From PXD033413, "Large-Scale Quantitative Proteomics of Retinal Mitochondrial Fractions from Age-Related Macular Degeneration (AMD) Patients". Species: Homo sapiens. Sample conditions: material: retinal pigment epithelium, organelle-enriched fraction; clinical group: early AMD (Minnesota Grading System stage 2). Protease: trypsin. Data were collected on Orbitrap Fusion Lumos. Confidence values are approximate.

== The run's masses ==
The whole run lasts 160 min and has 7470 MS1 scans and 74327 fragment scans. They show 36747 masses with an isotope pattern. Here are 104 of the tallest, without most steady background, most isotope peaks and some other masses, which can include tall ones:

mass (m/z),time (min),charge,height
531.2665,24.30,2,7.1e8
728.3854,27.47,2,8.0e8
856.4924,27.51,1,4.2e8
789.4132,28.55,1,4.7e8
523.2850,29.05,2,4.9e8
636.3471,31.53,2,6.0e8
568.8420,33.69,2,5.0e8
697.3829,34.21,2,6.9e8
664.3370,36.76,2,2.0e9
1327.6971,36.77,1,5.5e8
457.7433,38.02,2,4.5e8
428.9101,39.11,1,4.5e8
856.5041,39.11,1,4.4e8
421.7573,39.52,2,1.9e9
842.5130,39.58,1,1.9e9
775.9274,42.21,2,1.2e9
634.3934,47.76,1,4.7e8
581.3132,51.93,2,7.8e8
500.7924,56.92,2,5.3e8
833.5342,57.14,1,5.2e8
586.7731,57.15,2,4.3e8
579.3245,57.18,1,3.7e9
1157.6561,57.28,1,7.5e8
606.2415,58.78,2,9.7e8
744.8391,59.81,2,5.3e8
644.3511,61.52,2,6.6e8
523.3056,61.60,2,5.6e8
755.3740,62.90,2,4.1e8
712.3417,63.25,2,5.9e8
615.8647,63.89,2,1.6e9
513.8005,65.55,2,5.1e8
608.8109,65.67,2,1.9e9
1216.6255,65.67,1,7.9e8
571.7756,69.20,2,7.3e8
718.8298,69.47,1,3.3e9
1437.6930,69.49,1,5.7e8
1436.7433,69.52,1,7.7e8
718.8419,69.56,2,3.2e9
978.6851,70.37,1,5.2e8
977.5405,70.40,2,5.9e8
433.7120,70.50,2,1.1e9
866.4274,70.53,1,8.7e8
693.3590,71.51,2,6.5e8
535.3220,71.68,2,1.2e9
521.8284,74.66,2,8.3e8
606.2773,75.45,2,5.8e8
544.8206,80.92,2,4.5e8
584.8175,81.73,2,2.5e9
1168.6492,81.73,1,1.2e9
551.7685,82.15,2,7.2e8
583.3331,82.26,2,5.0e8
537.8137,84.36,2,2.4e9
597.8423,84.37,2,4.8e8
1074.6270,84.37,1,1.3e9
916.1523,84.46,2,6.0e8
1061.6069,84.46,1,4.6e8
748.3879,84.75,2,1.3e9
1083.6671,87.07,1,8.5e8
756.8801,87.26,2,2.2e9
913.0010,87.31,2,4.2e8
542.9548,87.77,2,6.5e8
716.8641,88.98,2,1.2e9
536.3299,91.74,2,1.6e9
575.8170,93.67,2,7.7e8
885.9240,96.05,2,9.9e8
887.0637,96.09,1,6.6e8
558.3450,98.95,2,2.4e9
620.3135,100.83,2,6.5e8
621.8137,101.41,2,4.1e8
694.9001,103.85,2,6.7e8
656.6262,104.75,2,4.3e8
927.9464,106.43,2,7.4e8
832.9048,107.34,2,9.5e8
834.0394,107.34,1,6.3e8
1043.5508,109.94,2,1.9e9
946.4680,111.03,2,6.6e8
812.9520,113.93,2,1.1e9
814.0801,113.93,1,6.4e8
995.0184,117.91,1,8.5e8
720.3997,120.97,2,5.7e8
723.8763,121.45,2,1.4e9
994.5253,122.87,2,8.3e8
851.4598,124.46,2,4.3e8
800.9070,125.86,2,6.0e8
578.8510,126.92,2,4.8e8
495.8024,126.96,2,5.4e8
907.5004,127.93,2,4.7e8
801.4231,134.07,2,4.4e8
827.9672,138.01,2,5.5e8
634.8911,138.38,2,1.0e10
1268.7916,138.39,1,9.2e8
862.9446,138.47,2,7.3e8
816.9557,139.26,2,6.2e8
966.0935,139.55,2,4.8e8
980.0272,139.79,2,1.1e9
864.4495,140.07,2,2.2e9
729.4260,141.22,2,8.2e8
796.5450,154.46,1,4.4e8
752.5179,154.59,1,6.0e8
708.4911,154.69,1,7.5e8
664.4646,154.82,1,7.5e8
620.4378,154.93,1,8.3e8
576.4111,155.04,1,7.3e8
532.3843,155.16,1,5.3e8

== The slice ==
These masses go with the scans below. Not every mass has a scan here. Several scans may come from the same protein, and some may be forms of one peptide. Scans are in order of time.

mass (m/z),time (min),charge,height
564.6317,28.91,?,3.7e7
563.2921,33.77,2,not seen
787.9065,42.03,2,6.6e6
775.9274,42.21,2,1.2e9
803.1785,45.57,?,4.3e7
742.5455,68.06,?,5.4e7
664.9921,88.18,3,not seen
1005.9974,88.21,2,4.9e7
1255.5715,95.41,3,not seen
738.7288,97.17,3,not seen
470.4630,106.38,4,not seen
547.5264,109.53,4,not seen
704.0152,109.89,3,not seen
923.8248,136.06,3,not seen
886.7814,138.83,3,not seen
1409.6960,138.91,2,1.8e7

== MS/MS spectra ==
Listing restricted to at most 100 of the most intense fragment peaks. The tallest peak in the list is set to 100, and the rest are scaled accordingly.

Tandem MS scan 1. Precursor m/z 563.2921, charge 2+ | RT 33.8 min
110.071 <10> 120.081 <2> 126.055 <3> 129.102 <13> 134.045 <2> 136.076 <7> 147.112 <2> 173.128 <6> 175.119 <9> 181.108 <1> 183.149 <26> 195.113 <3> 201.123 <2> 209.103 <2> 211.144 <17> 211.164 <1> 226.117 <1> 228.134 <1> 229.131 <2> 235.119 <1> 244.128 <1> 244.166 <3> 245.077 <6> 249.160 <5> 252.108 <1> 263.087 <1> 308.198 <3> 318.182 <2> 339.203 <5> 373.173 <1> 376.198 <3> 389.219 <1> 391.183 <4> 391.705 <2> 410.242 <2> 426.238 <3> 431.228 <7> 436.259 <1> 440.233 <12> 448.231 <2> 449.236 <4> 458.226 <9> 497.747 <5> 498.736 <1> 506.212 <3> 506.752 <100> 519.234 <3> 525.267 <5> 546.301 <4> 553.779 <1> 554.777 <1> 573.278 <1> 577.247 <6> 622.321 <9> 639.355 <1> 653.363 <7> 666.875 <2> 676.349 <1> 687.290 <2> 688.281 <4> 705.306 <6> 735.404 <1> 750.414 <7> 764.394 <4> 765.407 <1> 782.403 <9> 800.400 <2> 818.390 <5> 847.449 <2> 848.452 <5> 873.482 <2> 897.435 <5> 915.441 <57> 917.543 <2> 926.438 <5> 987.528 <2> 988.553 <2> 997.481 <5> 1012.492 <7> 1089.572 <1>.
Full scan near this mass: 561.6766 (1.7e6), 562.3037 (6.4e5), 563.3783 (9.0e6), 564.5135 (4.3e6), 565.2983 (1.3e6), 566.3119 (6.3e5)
Best hit: IPPLQADKED
Probability correct: 0.99
Also possible: none found
Protein: Retinoid isomerohydrolase (RPE65, Q16518)
Explained peaks:
134.045 → y1+
263.087 → y2+
391.183 → y3+
506.212 → y4+
577.247 → y5+
705.306 → y6+
818.390 → y7+
915.441 → y8+
458.226 → y8++
1012.492 → y9+
506.752 → y9++
211.144 → b2+
308.198 → b3+
735.404 → b7+
245.077 → y2-H2O+
373.173 → y3-H2O+
687.290 → y6-H2O+
688.281 → y6-NH3+
897.435 → y8-H2O+
497.747 → y9-H2O++
183.149 → a2+
554.777 → precursor-NH3++
195.113 → int(PP)
244.128 → int(DK)
339.203 → int(PLQ)
410.242 → int(PLQA)
436.259 → int(PPLQ)
525.267 → int(PLQAD)
622.321 → int(PPLQAD)
653.363 → int(PLQADK)

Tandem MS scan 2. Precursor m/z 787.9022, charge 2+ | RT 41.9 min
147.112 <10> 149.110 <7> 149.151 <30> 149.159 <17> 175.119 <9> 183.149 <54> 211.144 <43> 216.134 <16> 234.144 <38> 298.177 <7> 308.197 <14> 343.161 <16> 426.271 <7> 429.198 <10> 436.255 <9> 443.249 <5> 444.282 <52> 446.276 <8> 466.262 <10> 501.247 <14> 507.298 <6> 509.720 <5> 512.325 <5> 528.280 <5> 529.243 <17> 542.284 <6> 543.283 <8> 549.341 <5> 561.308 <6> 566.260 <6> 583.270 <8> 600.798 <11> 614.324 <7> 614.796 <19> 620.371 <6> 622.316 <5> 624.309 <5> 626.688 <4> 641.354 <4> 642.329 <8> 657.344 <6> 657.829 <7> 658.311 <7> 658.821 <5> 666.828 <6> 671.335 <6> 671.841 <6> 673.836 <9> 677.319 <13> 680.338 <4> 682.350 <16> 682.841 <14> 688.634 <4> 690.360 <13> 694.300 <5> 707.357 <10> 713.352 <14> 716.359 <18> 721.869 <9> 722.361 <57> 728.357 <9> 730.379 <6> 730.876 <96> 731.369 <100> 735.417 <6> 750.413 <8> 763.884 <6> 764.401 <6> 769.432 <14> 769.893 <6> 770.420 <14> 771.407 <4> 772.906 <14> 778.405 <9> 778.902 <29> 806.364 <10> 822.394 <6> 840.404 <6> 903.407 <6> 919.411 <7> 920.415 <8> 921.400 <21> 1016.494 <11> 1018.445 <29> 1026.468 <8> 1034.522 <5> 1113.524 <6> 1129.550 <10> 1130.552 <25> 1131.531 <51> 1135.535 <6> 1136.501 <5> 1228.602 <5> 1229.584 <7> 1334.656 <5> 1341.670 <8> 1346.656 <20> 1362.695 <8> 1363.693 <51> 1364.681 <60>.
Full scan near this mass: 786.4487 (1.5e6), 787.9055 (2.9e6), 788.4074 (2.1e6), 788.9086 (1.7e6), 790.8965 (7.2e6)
Against scan 1, this peptide measures about 449.22 Da heavier. Shared peaks include scan 1's b2+, b3+ and b7+. Shifted by that mass, divided by the ion's charge: that scan's y3+ to 840.404 (y7+ here), y5+ to 1026.468 (y9+ here), y8+ to 1364.681 (y12+ here), y8++ to 682.841 (y12++ here), y9++ to 731.369 (y13++ here).
Best hit: IPPLQADKEDPISK and an aluminium ion in place of three protons (+23.958 Da), position not fixed by the fragments
Probability correct: 0.90
Also possible: none found
Protein: Retinoid isomerohydrolase (RPE65, Q16518)
Explained peaks:
147.112 → y1+
234.144 → y2+
444.282 → y4+
840.404 → y7+
1026.468 → y9+
1364.681 → y12+
682.841 → y12++
731.369 → y13++
211.144 → b2+
308.197 → b3+
549.341 → b5+
620.371 → b6+
735.417 → b7+
1016.494 → b9+
1131.531 → b10+
566.260 → b10++
1228.602 → b11+
614.796 → b11++
1341.670 → b12+
671.335 → b12++
216.134 → y2-H2O+
426.271 → y4-H2O+
542.284 → y5-NH3+
694.300 → y6-H2O+
822.394 → y7-H2O+
1136.501 → y10-H2O+
1346.656 → y12-H2O+
673.836 → y12-H2O++
722.361 → y13-H2O++
1113.524 → b10-H2O+
183.149 → a2+
778.902 → precursor-H2O++
298.177 → int(PIS)
436.255 → int(PPLQ)
622.316 → int(PPLQAD)
671.841 → b12++ M+1

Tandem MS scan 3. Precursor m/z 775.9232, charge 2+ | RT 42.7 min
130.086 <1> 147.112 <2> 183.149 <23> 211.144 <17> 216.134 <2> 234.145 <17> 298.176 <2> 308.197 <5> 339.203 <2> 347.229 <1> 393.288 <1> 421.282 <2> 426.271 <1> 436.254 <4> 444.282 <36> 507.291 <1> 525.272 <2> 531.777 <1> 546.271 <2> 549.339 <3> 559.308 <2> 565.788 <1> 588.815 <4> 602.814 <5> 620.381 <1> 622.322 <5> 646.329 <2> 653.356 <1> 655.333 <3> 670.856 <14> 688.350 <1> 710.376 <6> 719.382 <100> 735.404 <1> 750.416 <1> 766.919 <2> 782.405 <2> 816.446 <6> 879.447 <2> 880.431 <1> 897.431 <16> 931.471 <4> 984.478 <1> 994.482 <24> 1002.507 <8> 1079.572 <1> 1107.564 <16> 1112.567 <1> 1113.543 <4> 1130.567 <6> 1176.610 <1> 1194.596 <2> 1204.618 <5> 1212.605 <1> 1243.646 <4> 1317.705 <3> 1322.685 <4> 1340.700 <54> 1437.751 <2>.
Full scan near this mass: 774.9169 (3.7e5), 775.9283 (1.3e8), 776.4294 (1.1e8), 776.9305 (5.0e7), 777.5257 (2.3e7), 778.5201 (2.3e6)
Relative to scan 2, the neutral mass is about 23.96 Da lighter. Recurring here: scan 2's b2+, b3+, b5+, b6+, b7+, y1+, y2+ and y4+. Shifted by that mass, divided by the ion's charge: scan 2's b10+ to 1107.564, b11+ to 1204.618, b11++ to 602.814, b12+ to 1317.705, y7+ to 816.446.
Best hit: IPPLQADKEDPISK
Probability correct: 0.99
Also possible: none found
Protein: Retinoid isomerohydrolase (RPE65, Q16518)
Explained peaks:
147.112 → y1+
234.145 → y2+
347.229 → y3+
444.282 → y4+
559.308 → y5+
688.350 → y6+
816.446 → y7+
931.471 → y8+
1002.507 → y9+
1130.567 → y10+
565.788 → y10++
1243.646 → y11+
1340.700 → y12+
670.856 → y12++
1437.751 → y13+
719.382 → y13++
211.144 → b2+
308.197 → b3+
421.282 → b4+
549.339 → b5+
620.381 → b6+
735.404 → b7+
1107.564 → b10+
1204.618 → b11+
602.814 → b11++
1317.705 → b12+
130.086 → y1-NH3+
216.134 → y2-H2O+
426.271 → y4-H2O+
1112.567 → y10-H2O+
1113.543 → y10-NH3+
1322.685 → y12-H2O+
710.376 → y13-H2O++
183.149 → a2+
393.288 → a4+
1079.572 → a10+
766.919 → precursor-H2O++
298.176 → int(PIS)
339.203 → int(PLQ)
436.254 → int(PPLQ)
507.291 → int(PPLQA)
622.322 → int(PPLQAD)
653.356 → int(PLQADK)

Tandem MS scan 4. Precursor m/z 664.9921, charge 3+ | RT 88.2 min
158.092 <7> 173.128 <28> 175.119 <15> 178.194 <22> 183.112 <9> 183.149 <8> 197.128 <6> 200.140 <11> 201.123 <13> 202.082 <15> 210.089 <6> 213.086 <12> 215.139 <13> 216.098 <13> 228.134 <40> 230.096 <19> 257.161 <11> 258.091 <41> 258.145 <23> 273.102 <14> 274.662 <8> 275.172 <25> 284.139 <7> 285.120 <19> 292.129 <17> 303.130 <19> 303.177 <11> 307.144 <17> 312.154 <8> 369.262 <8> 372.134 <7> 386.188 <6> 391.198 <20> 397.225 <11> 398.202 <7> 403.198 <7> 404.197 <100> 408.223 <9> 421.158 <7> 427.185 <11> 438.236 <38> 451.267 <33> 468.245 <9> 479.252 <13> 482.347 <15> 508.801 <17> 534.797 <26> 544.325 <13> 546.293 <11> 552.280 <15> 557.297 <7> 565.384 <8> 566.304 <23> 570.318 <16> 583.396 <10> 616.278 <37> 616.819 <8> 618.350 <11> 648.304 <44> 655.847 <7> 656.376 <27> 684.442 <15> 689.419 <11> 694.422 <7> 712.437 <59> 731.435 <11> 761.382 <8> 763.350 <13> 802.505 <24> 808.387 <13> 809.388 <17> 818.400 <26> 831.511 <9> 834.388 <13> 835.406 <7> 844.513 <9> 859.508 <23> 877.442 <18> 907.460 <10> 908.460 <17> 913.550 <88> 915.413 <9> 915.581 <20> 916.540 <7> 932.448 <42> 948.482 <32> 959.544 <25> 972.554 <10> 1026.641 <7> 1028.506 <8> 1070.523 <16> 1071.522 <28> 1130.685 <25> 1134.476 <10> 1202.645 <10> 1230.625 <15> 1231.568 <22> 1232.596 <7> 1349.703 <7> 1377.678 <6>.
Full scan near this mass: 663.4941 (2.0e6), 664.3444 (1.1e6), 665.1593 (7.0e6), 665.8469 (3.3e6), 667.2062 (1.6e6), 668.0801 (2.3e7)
Best hit: RIVITEFGT[Dehydrated]C[Carbamidomethyl]AFPDPC[Carbamidomethyl]K
Probability correct: 0.90
Also possible: none found
Protein: Retinoid isomerohydrolase (RPE65, Q16518)
Explained peaks:
307.144 → y2+
404.197 → y3+
616.278 → y5+
763.350 → y6+
834.388 → y7+
1134.476 → y10+
369.262 → b3+
482.347 → b4+
583.396 → b5+
712.437 → b6+
859.508 → b7+
916.540 → b8+
1230.625 → b11+
386.188 → y3-H2O+
565.384 → b5-H2O+
694.422 → b6-H2O+
835.406 → b15-NH3++
684.442 → a6+
831.511 → a7+
1202.645 → a11+
372.134 → int(GT[Dehydrated]C[Carbamidomethyl]A)

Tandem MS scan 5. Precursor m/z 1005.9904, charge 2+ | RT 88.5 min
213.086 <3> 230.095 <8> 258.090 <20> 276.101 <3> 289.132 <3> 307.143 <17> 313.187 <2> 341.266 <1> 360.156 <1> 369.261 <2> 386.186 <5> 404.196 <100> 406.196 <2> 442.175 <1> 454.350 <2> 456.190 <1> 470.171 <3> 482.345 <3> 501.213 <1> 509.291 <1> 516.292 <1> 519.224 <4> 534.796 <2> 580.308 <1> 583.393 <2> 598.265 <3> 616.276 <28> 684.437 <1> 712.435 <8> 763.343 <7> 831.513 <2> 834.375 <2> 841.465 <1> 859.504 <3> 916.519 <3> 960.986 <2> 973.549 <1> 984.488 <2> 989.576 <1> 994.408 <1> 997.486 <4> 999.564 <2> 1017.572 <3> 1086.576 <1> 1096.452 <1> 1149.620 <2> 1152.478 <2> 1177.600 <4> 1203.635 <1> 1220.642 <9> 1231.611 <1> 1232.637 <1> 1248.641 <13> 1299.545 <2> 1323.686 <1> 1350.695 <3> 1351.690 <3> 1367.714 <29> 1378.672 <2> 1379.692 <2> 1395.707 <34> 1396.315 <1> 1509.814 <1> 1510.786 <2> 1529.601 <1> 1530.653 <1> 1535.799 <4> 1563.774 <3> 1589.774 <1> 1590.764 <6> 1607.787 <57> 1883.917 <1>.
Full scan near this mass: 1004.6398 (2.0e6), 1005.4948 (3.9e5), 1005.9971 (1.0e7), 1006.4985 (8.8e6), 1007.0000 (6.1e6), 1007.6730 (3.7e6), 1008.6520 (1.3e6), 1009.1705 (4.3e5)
Against scan 4, this peptide measures about 18.01 Da heavier. The peaks in common include that scan's b6+, b7+, b8+, y2+, y3+, y5+, y6+ and y7+. Shifted by that mass: scan 4's b11+ to 1248.641, y10+ to 1152.478.
Best hit: RIVITEFGTC[Carbamidomethyl]AFPDPC[Carbamidomethyl]K
Probability correct: 0.99
Also possible: none found
Protein: Retinoid isomerohydrolase (RPE65, Q16518)
Explained peaks:
307.143 → y2+
404.196 → y3+
519.224 → y4+
616.276 → y5+
763.343 → y6+
834.375 → y7+
994.408 → y8+
1152.478 → y10+
1299.545 → y11+
369.261 → b3+
482.345 → b4+
583.393 → b5+
712.435 → b6+
859.504 → b7+
916.519 → b8+
1017.572 → b9+
509.291 → b9++
1177.600 → b10+
1248.641 → b11+
1395.707 → b12+
1607.787 → b14+
289.132 → y2-H2O+
386.186 → y3-H2O+
501.213 → y4-H2O+
598.265 → y5-H2O+
999.564 → b9-H2O+
1231.611 → b11-NH3+
1378.672 → b12-NH3+
1589.774 → b14-H2O+
1590.764 → b14-NH3+
341.266 → a3+
454.350 → a4+
684.437 → a6+
831.513 → a7+
989.576 → a9+
1220.642 → a11+
1367.714 → a12+
997.486 → precursor-NH3++
213.086 → int(PD)
230.095 → int(PC[Carbamidomethyl]-CO)
258.090 → int(PC[Carbamidomethyl])
360.156 → int(FPD)
470.171 → int(PDPC[Carbamidomethyl])

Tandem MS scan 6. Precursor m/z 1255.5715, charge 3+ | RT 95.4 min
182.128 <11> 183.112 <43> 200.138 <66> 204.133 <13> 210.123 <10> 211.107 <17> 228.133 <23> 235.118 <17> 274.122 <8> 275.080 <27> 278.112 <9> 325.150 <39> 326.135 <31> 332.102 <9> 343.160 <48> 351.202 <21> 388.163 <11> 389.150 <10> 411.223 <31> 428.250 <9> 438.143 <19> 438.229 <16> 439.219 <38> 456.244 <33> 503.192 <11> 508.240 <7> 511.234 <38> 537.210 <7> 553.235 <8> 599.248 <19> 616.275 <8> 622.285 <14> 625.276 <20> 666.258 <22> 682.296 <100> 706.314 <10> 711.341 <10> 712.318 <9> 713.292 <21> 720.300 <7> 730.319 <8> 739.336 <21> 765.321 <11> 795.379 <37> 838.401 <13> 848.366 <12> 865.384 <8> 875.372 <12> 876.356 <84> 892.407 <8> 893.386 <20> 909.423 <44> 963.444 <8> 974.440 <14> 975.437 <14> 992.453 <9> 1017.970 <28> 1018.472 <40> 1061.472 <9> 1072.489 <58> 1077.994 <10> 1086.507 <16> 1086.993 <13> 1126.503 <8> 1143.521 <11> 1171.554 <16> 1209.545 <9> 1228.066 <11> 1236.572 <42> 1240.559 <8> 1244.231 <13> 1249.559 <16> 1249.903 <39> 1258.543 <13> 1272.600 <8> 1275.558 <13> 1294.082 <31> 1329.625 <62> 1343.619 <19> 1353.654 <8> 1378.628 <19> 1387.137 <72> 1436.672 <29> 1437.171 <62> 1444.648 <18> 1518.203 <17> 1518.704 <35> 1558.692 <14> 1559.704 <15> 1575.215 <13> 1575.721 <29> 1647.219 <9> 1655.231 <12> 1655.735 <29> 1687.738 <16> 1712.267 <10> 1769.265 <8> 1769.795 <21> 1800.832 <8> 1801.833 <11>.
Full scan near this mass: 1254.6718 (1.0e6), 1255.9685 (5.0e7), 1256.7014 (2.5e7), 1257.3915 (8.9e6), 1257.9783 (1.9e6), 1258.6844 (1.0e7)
Best hit: QVDLC[Carbamidomethyl]NYVSVN[Deamidated]GATAHPHIENDGTVYNIGNC[Carbamidomethyl]FGK
Probability correct: 0.98
Also possible: none found
Protein: Retinoid isomerohydrolase (RPE65, Q16518)
Explained peaks:
204.133 → y2+
351.202 → y3+
511.234 → y4+
625.276 → y5+
682.296 → y6+
795.379 → y7+
909.423 → y8+
1072.489 → y9+
1171.554 → y10+
1272.600 → y11+
1329.625 → y12+
1444.648 → y13+
1558.692 → y14+
1687.738 → y15+
1800.832 → y16+
1017.970 → y18++
1086.507 → y19++
1236.572 → y23++
1294.082 → y24++
1343.619 → y25++
1387.137 → y26++
1436.672 → y27++
1518.203 → y28++
1575.215 → y29++
1655.231 → y30++
228.133 → b2+
343.160 → b3+
456.244 → b4+
616.275 → b5+
730.319 → b6+
893.386 → b7+
992.453 → b8+
892.407 → y8-NH3+
1077.994 → y19-NH3++
1228.066 → y23-NH3++
1378.628 → y26-NH3++
210.123 → b2-H2O+
211.107 → b2-NH3+
325.150 → b3-H2O+
326.135 → b3-NH3+
438.229 → b4-H2O+
439.219 → b4-NH3+
599.248 → b5-NH3+
713.292 → b6-NH3+
875.372 → b7-H2O+
876.356 → b7-NH3+
974.440 → b8-H2O+
1061.472 → b9-H2O+
1275.558 → b11-H2O+
1575.721 → b15-H2O+
1209.545 → b22-H2O++
200.138 → a2+
428.250 → a4+
865.384 → a7+
1249.559 → precursor-H2O+++
1249.903 → precursor-NH3+++
235.118 → int(HP)
274.122 → int(LC[Carbamidomethyl])
275.080 → int(C[Carbamidomethyl]N)
278.112 → int(NY)
332.102 → int(GNC[Carbamidomethyl])
388.163 → int(LC[Carbamidomethyl]N)
389.150 → int(DLC[Carbamidomethyl])
438.143 → int(C[Carbamidomethyl]NY)
503.192 → int(DLC[Carbamidomethyl]N)
537.210 → int(C[Carbamidomethyl]NYV)
706.314 → int(PHIEND)
975.437 → b8-H2O+ M+1
1018.472 → y18++ M+1
1437.171 → y27++ M+1
1518.704 → y28++ M+1
1559.704 → y14+ M+1
1655.735 → y30++ M+1
1801.833 → y16+ M+1

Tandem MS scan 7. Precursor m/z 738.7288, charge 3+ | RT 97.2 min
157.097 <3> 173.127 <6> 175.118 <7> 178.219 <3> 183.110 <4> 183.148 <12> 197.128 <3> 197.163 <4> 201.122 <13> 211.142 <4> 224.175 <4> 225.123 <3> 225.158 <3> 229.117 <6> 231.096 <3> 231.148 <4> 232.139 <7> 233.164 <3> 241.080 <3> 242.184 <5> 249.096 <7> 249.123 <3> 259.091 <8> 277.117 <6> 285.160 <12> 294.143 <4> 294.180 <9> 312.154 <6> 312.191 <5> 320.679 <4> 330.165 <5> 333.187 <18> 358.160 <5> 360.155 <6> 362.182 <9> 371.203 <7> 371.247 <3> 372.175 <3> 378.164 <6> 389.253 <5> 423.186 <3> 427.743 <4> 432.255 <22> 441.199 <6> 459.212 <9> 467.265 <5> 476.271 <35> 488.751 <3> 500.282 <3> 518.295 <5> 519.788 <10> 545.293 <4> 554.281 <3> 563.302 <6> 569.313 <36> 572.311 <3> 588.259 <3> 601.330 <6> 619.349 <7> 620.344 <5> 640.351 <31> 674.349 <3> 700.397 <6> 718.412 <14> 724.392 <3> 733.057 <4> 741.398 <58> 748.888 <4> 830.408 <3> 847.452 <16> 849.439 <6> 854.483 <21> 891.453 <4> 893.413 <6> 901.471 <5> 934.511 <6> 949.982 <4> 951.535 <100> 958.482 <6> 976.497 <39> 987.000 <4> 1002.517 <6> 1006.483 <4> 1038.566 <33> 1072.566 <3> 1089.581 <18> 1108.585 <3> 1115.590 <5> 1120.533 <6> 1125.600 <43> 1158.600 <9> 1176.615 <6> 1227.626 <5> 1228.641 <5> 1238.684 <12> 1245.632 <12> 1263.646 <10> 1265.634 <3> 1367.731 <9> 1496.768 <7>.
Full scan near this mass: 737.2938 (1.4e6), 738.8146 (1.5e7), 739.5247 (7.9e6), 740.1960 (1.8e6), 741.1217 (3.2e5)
Best hit: KLFETVEELSSPLTAHVTGR
Probability correct: 0.99
Also possible: none found
Protein: Retinoid isomerohydrolase (RPE65, Q16518)
Explained peaks:
175.118 → y1+
232.139 → y2+
333.187 → y3+
432.255 → y4+
569.313 → y5+
285.160 → y5++
640.351 → y6+
320.679 → y6++
741.398 → y7+
371.203 → y7++
854.483 → y8+
427.743 → y8++
951.535 → y9+
476.271 → y9++
1038.566 → y10+
519.788 → y10++
1125.600 → y11+
563.302 → y11++
1238.684 → y12+
1367.731 → y13+
1496.768 → y14+
748.888 → y14++
987.000 → y18++
242.184 → b2+
389.253 → b3+
518.295 → b4+
619.349 → b5+
718.412 → b6+
847.452 → b7+
976.497 → b8+
488.751 → b8++
1089.581 → b9+
545.293 → b9++
1176.615 → b10+
1263.646 → b11+
934.511 → y9-NH3+
467.265 → y9-H2O++
224.175 → b2-H2O+
225.158 → b2-NH3+
371.247 → b3-H2O+
500.282 → b4-H2O+
601.330 → b5-H2O+
700.397 → b6-H2O+
958.482 → b8-H2O+
1158.600 → b10-H2O+
1245.632 → b11-H2O+
733.057 → precursor-NH3+++
173.127 → int(TV-CO)
183.110 → int(TV-H2O)
183.148 → int(PL-CO)
201.122 → int(TV)
211.142 → int(PL)
229.117 → int(VE)
231.096 → int(ET)
241.080 → int(EE-H2O)
249.123 → int(FE-CO)
259.091 → int(EE)
277.117 → int(FE)
294.180 → int(PLT-H2O)
312.154 → int(ETV-H2O)
312.191 → int(PLT)
330.165 → int(ETV)
358.160 → int(VEE)
360.155 → int(FET-H2O)
372.175 → int(EEL)
378.164 → int(FET)

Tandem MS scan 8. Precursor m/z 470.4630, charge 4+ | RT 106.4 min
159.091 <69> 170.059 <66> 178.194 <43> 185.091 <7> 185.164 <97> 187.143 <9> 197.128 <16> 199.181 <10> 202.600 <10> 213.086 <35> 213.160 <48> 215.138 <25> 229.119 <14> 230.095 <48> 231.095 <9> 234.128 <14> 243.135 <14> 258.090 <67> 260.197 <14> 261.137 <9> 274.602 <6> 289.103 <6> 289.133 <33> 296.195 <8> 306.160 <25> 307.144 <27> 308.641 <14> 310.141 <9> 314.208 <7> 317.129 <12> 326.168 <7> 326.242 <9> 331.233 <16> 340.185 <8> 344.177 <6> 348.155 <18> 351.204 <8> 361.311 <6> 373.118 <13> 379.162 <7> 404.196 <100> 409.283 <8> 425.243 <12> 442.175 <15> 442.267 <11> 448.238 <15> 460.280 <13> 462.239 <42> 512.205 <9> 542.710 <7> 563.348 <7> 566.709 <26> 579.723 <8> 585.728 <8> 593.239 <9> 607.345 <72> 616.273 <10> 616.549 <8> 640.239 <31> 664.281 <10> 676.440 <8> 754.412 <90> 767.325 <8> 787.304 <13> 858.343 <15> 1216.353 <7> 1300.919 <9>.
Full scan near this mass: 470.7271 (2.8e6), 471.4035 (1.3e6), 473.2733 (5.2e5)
Best hit: IVITEFGTC[Carbamidomethyl]AFPDPC[Carbamidomethyl]K plus an aluminium ion in place of three protons (+23.958 Da), site not determined
Probability correct: 0.40
Also possible: none found
Protein: Retinoid isomerohydrolase (RPE65, Q16518), if the peptide is right
Explained peaks:
307.144 → y2+
404.196 → y3+
202.600 → y3++
640.239 → y5+
787.304 → y6+
858.343 → y7+
213.160 → b2+
326.242 → b3+
289.133 → y2-H2O+
579.723 → y10-H2O++
409.283 → b4-H2O+
185.164 → a2+
296.195 → int(VIT-H2O)
314.208 → int(VIT)

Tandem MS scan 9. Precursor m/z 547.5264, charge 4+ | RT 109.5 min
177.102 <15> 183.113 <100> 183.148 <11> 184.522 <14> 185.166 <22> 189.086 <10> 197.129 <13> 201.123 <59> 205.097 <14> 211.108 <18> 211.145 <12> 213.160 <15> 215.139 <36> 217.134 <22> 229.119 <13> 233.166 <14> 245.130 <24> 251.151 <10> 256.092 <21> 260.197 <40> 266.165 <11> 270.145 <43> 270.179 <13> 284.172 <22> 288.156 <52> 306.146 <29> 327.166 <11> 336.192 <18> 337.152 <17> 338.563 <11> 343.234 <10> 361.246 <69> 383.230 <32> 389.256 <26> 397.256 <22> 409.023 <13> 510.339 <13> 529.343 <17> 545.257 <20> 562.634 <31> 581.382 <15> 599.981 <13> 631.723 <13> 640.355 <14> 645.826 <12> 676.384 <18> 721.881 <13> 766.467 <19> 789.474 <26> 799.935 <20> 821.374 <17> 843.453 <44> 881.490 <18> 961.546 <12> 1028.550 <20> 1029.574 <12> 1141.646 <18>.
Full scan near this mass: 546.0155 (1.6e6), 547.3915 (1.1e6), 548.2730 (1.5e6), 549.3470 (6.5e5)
Best hit: EVGSEPFYHLFDGQALLHK
Probability correct: 0.99
Also possible: none found
Protein: Retinoid isomerohydrolase (RPE65, Q16518)
Explained peaks:
284.172 → y2+
397.256 → y3+
510.339 → y4+
581.382 → y5+
766.467 → y7+
881.490 → y8+
1028.550 → y9+
1141.646 → y10+
843.453 → y14++
562.634 → y14+++
229.119 → b2+
211.108 → b2-H2O+
201.123 → a2+
545.257 → int(PFYH)

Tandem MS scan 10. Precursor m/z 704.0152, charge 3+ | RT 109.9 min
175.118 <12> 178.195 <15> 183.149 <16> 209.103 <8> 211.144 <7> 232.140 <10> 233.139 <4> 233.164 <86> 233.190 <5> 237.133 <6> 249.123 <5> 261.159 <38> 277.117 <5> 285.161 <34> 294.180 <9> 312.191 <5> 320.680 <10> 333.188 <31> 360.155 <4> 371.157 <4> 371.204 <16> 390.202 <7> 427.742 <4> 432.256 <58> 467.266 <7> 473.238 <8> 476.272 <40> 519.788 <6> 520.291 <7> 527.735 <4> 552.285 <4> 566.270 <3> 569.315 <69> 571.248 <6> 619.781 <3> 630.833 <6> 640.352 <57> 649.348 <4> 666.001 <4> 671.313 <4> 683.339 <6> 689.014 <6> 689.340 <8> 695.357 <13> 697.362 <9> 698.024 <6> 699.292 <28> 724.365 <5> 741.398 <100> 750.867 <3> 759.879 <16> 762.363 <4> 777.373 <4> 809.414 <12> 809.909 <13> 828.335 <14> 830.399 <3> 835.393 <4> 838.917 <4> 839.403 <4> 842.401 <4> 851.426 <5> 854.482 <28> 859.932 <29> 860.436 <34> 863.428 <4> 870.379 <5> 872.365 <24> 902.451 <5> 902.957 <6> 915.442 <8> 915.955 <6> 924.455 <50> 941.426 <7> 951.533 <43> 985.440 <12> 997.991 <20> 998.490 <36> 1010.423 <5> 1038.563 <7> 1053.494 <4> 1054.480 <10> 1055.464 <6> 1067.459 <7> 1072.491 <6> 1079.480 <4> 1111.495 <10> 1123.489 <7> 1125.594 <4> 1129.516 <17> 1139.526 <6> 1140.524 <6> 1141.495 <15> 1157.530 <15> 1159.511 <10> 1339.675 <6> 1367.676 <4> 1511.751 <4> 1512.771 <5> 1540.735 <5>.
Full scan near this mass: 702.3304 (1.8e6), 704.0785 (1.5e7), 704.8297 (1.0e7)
Compared with scan 7, the neutral mass is about 104.14 Da lighter. Recurring here: scan 7's y7++, y8+, y8++, y9+, y9++, y10+, y10++ and y11+. Moved by the same mass: scan 7's b8+ to 872.365 (b7+ here), b9+ to 985.440 (b8+ here), b11+ to 1159.511 (b10+ here).
Best hit: LFETVEELSSPLTAHVTGR + an aluminium ion in place of three protons (+23.958 Da) (site open)
Probability correct: 0.90
Also possible: none found
Protein: Retinoid isomerohydrolase (RPE65, Q16518)
Explained peaks:
175.118 → y1+
232.140 → y2+
333.188 → y3+
432.256 → y4+
569.315 → y5+
285.161 → y5++
640.352 → y6+
320.680 → y6++
741.398 → y7+
371.204 → y7++
854.482 → y8+
427.742 → y8++
951.533 → y9+
476.272 → y9++
1038.563 → y10+
519.788 → y10++
1125.594 → y11+
261.159 → b2+
390.202 → b3+
872.365 → b7+
985.440 → b8+
1159.511 → b10+
552.285 → y5-NH3+
724.365 → y7-NH3+
467.266 → y9-H2O++
473.238 → b4-H2O+
1141.495 → b10-H2O+
233.164 → a2+
183.149 → int(PL-CO)
209.103 → int(AH)
211.144 → int(PL)
237.133 → int(HV)
249.123 → int(FE-CO)
277.117 → int(FE)
294.180 → int(PLT-H2O)
312.191 → int(PLT)
520.291 → int(PLTAH)

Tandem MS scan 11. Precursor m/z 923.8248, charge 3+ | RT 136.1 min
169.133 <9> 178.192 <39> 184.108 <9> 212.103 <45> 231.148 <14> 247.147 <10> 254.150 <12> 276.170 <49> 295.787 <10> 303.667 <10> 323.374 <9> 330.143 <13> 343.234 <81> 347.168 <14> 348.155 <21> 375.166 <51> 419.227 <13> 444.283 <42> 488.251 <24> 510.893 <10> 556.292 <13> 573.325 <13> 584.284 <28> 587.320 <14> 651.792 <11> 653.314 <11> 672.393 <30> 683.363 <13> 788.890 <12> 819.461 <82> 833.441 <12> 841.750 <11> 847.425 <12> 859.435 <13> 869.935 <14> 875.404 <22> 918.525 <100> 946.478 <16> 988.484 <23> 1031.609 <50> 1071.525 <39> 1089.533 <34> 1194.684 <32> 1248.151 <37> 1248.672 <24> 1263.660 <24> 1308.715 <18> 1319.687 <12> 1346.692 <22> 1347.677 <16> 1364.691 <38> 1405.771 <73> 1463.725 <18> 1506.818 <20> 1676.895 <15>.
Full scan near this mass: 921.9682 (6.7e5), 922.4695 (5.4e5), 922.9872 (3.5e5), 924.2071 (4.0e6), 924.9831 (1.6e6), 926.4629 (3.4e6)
Best hit: FKPSYVHSFGLTPNYIVFVETPVK
Probability correct: 0.99
Also possible: none found
Protein: Retinoid isomerohydrolase (RPE65, Q16518)
Explained peaks:
343.234 → y3+
444.283 → y4+
573.325 → y5+
672.393 → y6+
819.461 → y7+
918.525 → y8+
1031.609 → y9+
1194.684 → y10+
1308.715 → y11+
1405.771 → y12+
1506.818 → y13+
1676.895 → y15+
276.170 → b2+
859.435 → b7+
946.478 → b8+
1263.660 → b11+
1364.691 → b12+
869.935 → b15++
556.292 → y5-NH3+
1346.692 → b12-H2O+
1347.677 → b12-NH3+
184.108 → int(PN-CO)
212.103 → int(PN)
330.143 → int(PSY-H2O)
348.155 → int(PSY)
375.166 → int(PNY)
419.227 → int(FGLT)
488.251 → int(PNYI)
584.284 → int(PSYVH)
587.320 → int(PNYIV)

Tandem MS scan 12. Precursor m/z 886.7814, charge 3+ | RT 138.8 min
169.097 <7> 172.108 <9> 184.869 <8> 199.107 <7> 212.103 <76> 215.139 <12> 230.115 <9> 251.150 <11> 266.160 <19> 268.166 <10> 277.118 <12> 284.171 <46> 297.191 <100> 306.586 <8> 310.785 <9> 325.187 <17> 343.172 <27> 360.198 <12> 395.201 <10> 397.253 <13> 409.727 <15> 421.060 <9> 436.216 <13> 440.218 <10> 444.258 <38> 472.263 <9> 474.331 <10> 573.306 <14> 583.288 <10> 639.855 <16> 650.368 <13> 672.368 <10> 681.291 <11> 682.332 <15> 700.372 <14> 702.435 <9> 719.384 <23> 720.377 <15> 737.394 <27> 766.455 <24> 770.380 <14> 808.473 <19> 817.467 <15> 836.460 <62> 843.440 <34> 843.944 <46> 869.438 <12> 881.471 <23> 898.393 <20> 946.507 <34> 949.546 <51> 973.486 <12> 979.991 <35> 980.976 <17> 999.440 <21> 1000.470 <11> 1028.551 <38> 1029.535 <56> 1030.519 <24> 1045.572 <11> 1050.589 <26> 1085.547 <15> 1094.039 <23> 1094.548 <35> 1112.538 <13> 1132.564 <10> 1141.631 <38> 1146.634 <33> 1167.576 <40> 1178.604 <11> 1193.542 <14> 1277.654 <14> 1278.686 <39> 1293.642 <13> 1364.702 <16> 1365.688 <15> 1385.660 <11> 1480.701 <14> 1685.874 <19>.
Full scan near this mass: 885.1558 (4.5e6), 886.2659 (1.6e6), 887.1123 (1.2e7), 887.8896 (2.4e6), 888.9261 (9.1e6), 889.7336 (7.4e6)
Against scan 9, the neutral mass is about 471.25 Da heavier. Recurring here: that scan's y2+, y3+, y7+, y8+, y9+, y10+ and y14++. Shifted by that mass: that scan's b2+ to 700.372 (b7+ here).
Best hit: GPGLFEVGSEPFYHLFDGQALLHK
Probability correct: 0.99
Also possible: none found
Protein: Retinoid isomerohydrolase (RPE65, Q16518)
Explained peaks:
284.171 → y2+
397.253 → y3+
766.455 → y7+
881.471 → y8+
1028.551 → y9+
1141.631 → y10+
1278.686 → y11+
639.855 → y11++
1685.874 → y14+
843.440 → y14++
979.991 → y17++
1029.535 → y18++
1094.039 → y19++
1167.576 → y20++
212.103 → b3+
325.187 → b4+
472.263 → b5+
700.372 → b7+
266.160 → y2-H2O+
1085.547 → y19-NH3++
583.288 → b6-H2O+
297.191 → a4+
444.258 → a5+
672.368 → a7+
268.166 → int(PGL)
843.944 → y14++ M+1
1094.548 → y19++ M+1

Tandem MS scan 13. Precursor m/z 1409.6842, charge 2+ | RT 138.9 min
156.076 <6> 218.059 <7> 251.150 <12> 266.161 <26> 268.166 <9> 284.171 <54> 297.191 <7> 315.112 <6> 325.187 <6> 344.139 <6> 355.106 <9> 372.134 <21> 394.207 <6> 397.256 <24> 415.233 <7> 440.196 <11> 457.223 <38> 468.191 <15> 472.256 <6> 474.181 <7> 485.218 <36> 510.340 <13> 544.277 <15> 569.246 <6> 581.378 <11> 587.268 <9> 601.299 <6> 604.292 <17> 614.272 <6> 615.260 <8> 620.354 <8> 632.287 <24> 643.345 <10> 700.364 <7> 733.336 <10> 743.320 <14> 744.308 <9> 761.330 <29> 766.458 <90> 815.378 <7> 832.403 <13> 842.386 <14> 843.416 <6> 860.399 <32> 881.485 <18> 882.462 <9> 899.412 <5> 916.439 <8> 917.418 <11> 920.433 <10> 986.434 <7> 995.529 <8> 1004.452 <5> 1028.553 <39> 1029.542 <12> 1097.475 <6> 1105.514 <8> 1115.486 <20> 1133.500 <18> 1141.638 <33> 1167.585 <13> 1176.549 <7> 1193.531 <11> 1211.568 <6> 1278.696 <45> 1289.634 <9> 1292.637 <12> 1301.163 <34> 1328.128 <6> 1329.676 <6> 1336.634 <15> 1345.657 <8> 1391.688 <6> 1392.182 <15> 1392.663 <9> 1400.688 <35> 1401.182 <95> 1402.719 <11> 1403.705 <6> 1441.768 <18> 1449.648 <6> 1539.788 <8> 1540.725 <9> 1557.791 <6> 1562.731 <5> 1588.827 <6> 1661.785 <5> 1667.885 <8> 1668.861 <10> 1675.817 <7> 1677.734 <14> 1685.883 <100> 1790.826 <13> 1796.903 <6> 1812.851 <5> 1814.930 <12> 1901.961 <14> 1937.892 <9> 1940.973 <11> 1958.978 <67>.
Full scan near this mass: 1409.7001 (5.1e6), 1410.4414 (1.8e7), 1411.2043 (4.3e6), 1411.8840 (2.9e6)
Relative to scan 12, this peptide measures about 160.03 Da heavier. Shared peaks include scan 12's y3+, y7+, y8+, y9+, y10+, y11+, y14+ and y20++. Moved by the same mass: scan 12's b3+ to 372.134 (b4+ here), b4+ to 485.218 (b5+ here), b5+ to 632.287 (b6+ here), b7+ to 860.399 (b8+ here).
Best hit: C[Carbamidomethyl]GPGLFEVGSEPFYHLFDGQALLHK
Probability correct: 0.99
Also possible: none found
Protein: Retinoid isomerohydrolase (RPE65, Q16518)
Explained peaks:
284.171 → y2+
397.256 → y3+
510.340 → y4+
581.378 → y5+
766.458 → y7+
881.485 → y8+
1028.553 → y9+
1141.638 → y10+
1278.696 → y11+
1441.768 → y12+
1588.827 → y13+
1685.883 → y14+
1814.930 → y15+
1901.961 → y16+
1958.978 → y17+
1167.585 → y20++
1301.163 → y23++
1329.676 → y24++
218.059 → b2+
315.112 → b3+
372.134 → b4+
485.218 → b5+
632.287 → b6+
761.330 → b7+
860.399 → b8+
917.418 → b9+
1004.452 → b10+
1133.500 → b11+
1677.734 → b15+
1790.826 → b16+
1937.892 → b17+
1211.568 → b22++
1336.634 → b24++
266.161 → y2-H2O+
1667.885 → y14-H2O+
1668.861 → y14-NH3+
1796.903 → y15-H2O+
1940.973 → y17-H2O+
614.272 → b6-H2O+
743.320 → b7-H2O+
842.386 → b8-H2O+
899.412 → b9-H2O+
986.434 → b10-H2O+
1115.486 → b11-H2O+
1328.128 → b24-NH3++
344.139 → a4+
457.223 → a5+
604.292 → a6+
733.336 → a7+
832.403 → a8+
1400.688 → precursor-H2O++
1401.182 → precursor-NH3++
251.150 → int(HL)
268.166 → int(PGL)
325.187 → int(GPGL)
415.233 → int(PGLF)
544.277 → int(PGLFE)
643.345 → int(PGLFEV)

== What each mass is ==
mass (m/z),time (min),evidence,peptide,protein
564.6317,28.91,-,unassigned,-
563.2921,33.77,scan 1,IPPLQADKED,RPE65
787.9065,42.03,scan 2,"IPPLQADKEDPISK and an aluminium ion in place of three protons (+23.958 Da), position not fixed by the fragments",RPE65
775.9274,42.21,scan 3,IPPLQADKEDPISK,RPE65
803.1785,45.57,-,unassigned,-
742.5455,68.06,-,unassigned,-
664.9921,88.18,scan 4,RIVITEFGT[Dehydrated]C[Carbamidomethyl]AFPDPC[Carbamidomethyl]K,RPE65
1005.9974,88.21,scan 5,RIVITEFGTC[Carbamidomethyl]AFPDPC[Carbamidomethyl]K,RPE65
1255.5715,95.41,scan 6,QVDLC[Carbamidomethyl]NYVSVN[Deamidated]GATAHPHIENDGTVYNIGNC[Carbamidomethyl]FGK,RPE65
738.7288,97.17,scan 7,KLFETVEELSSPLTAHVTGR,RPE65
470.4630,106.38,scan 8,"IVITEFGTC[Carbamidomethyl]AFPDPC[Carbamidomethyl]K and an aluminium ion in place of three protons (+23.958 Da), position not fixed by the fragments (only a guess)","RPE65, if the peptide is right"
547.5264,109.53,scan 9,EVGSEPFYHLFDGQALLHK,RPE65
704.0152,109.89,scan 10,"LFETVEELSSPLTAHVTGR plus an aluminium ion in place of three protons (+23.958 Da), site not determined",RPE65
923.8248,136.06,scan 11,FKPSYVHSFGLTPNYIVFVETPVK,RPE65
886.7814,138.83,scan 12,GPGLFEVGSEPFYHLFDGQALLHK,RPE65
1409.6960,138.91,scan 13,C[Carbamidomethyl]GPGLFEVGSEPFYHLFDGQALLHK,RPE65

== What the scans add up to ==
- Scans 1, 2, 3, 4, 5, 6, 7, 9, 10, 11, 12 and 13: 10 peptides of Retinoid isomerohydrolase (RPE65, Q16518). These scans cover residues 14-33, 45-69, 97-113, 165-198, 209-222 and 235-258 of its 533 residues. Scan 8 may belong here too.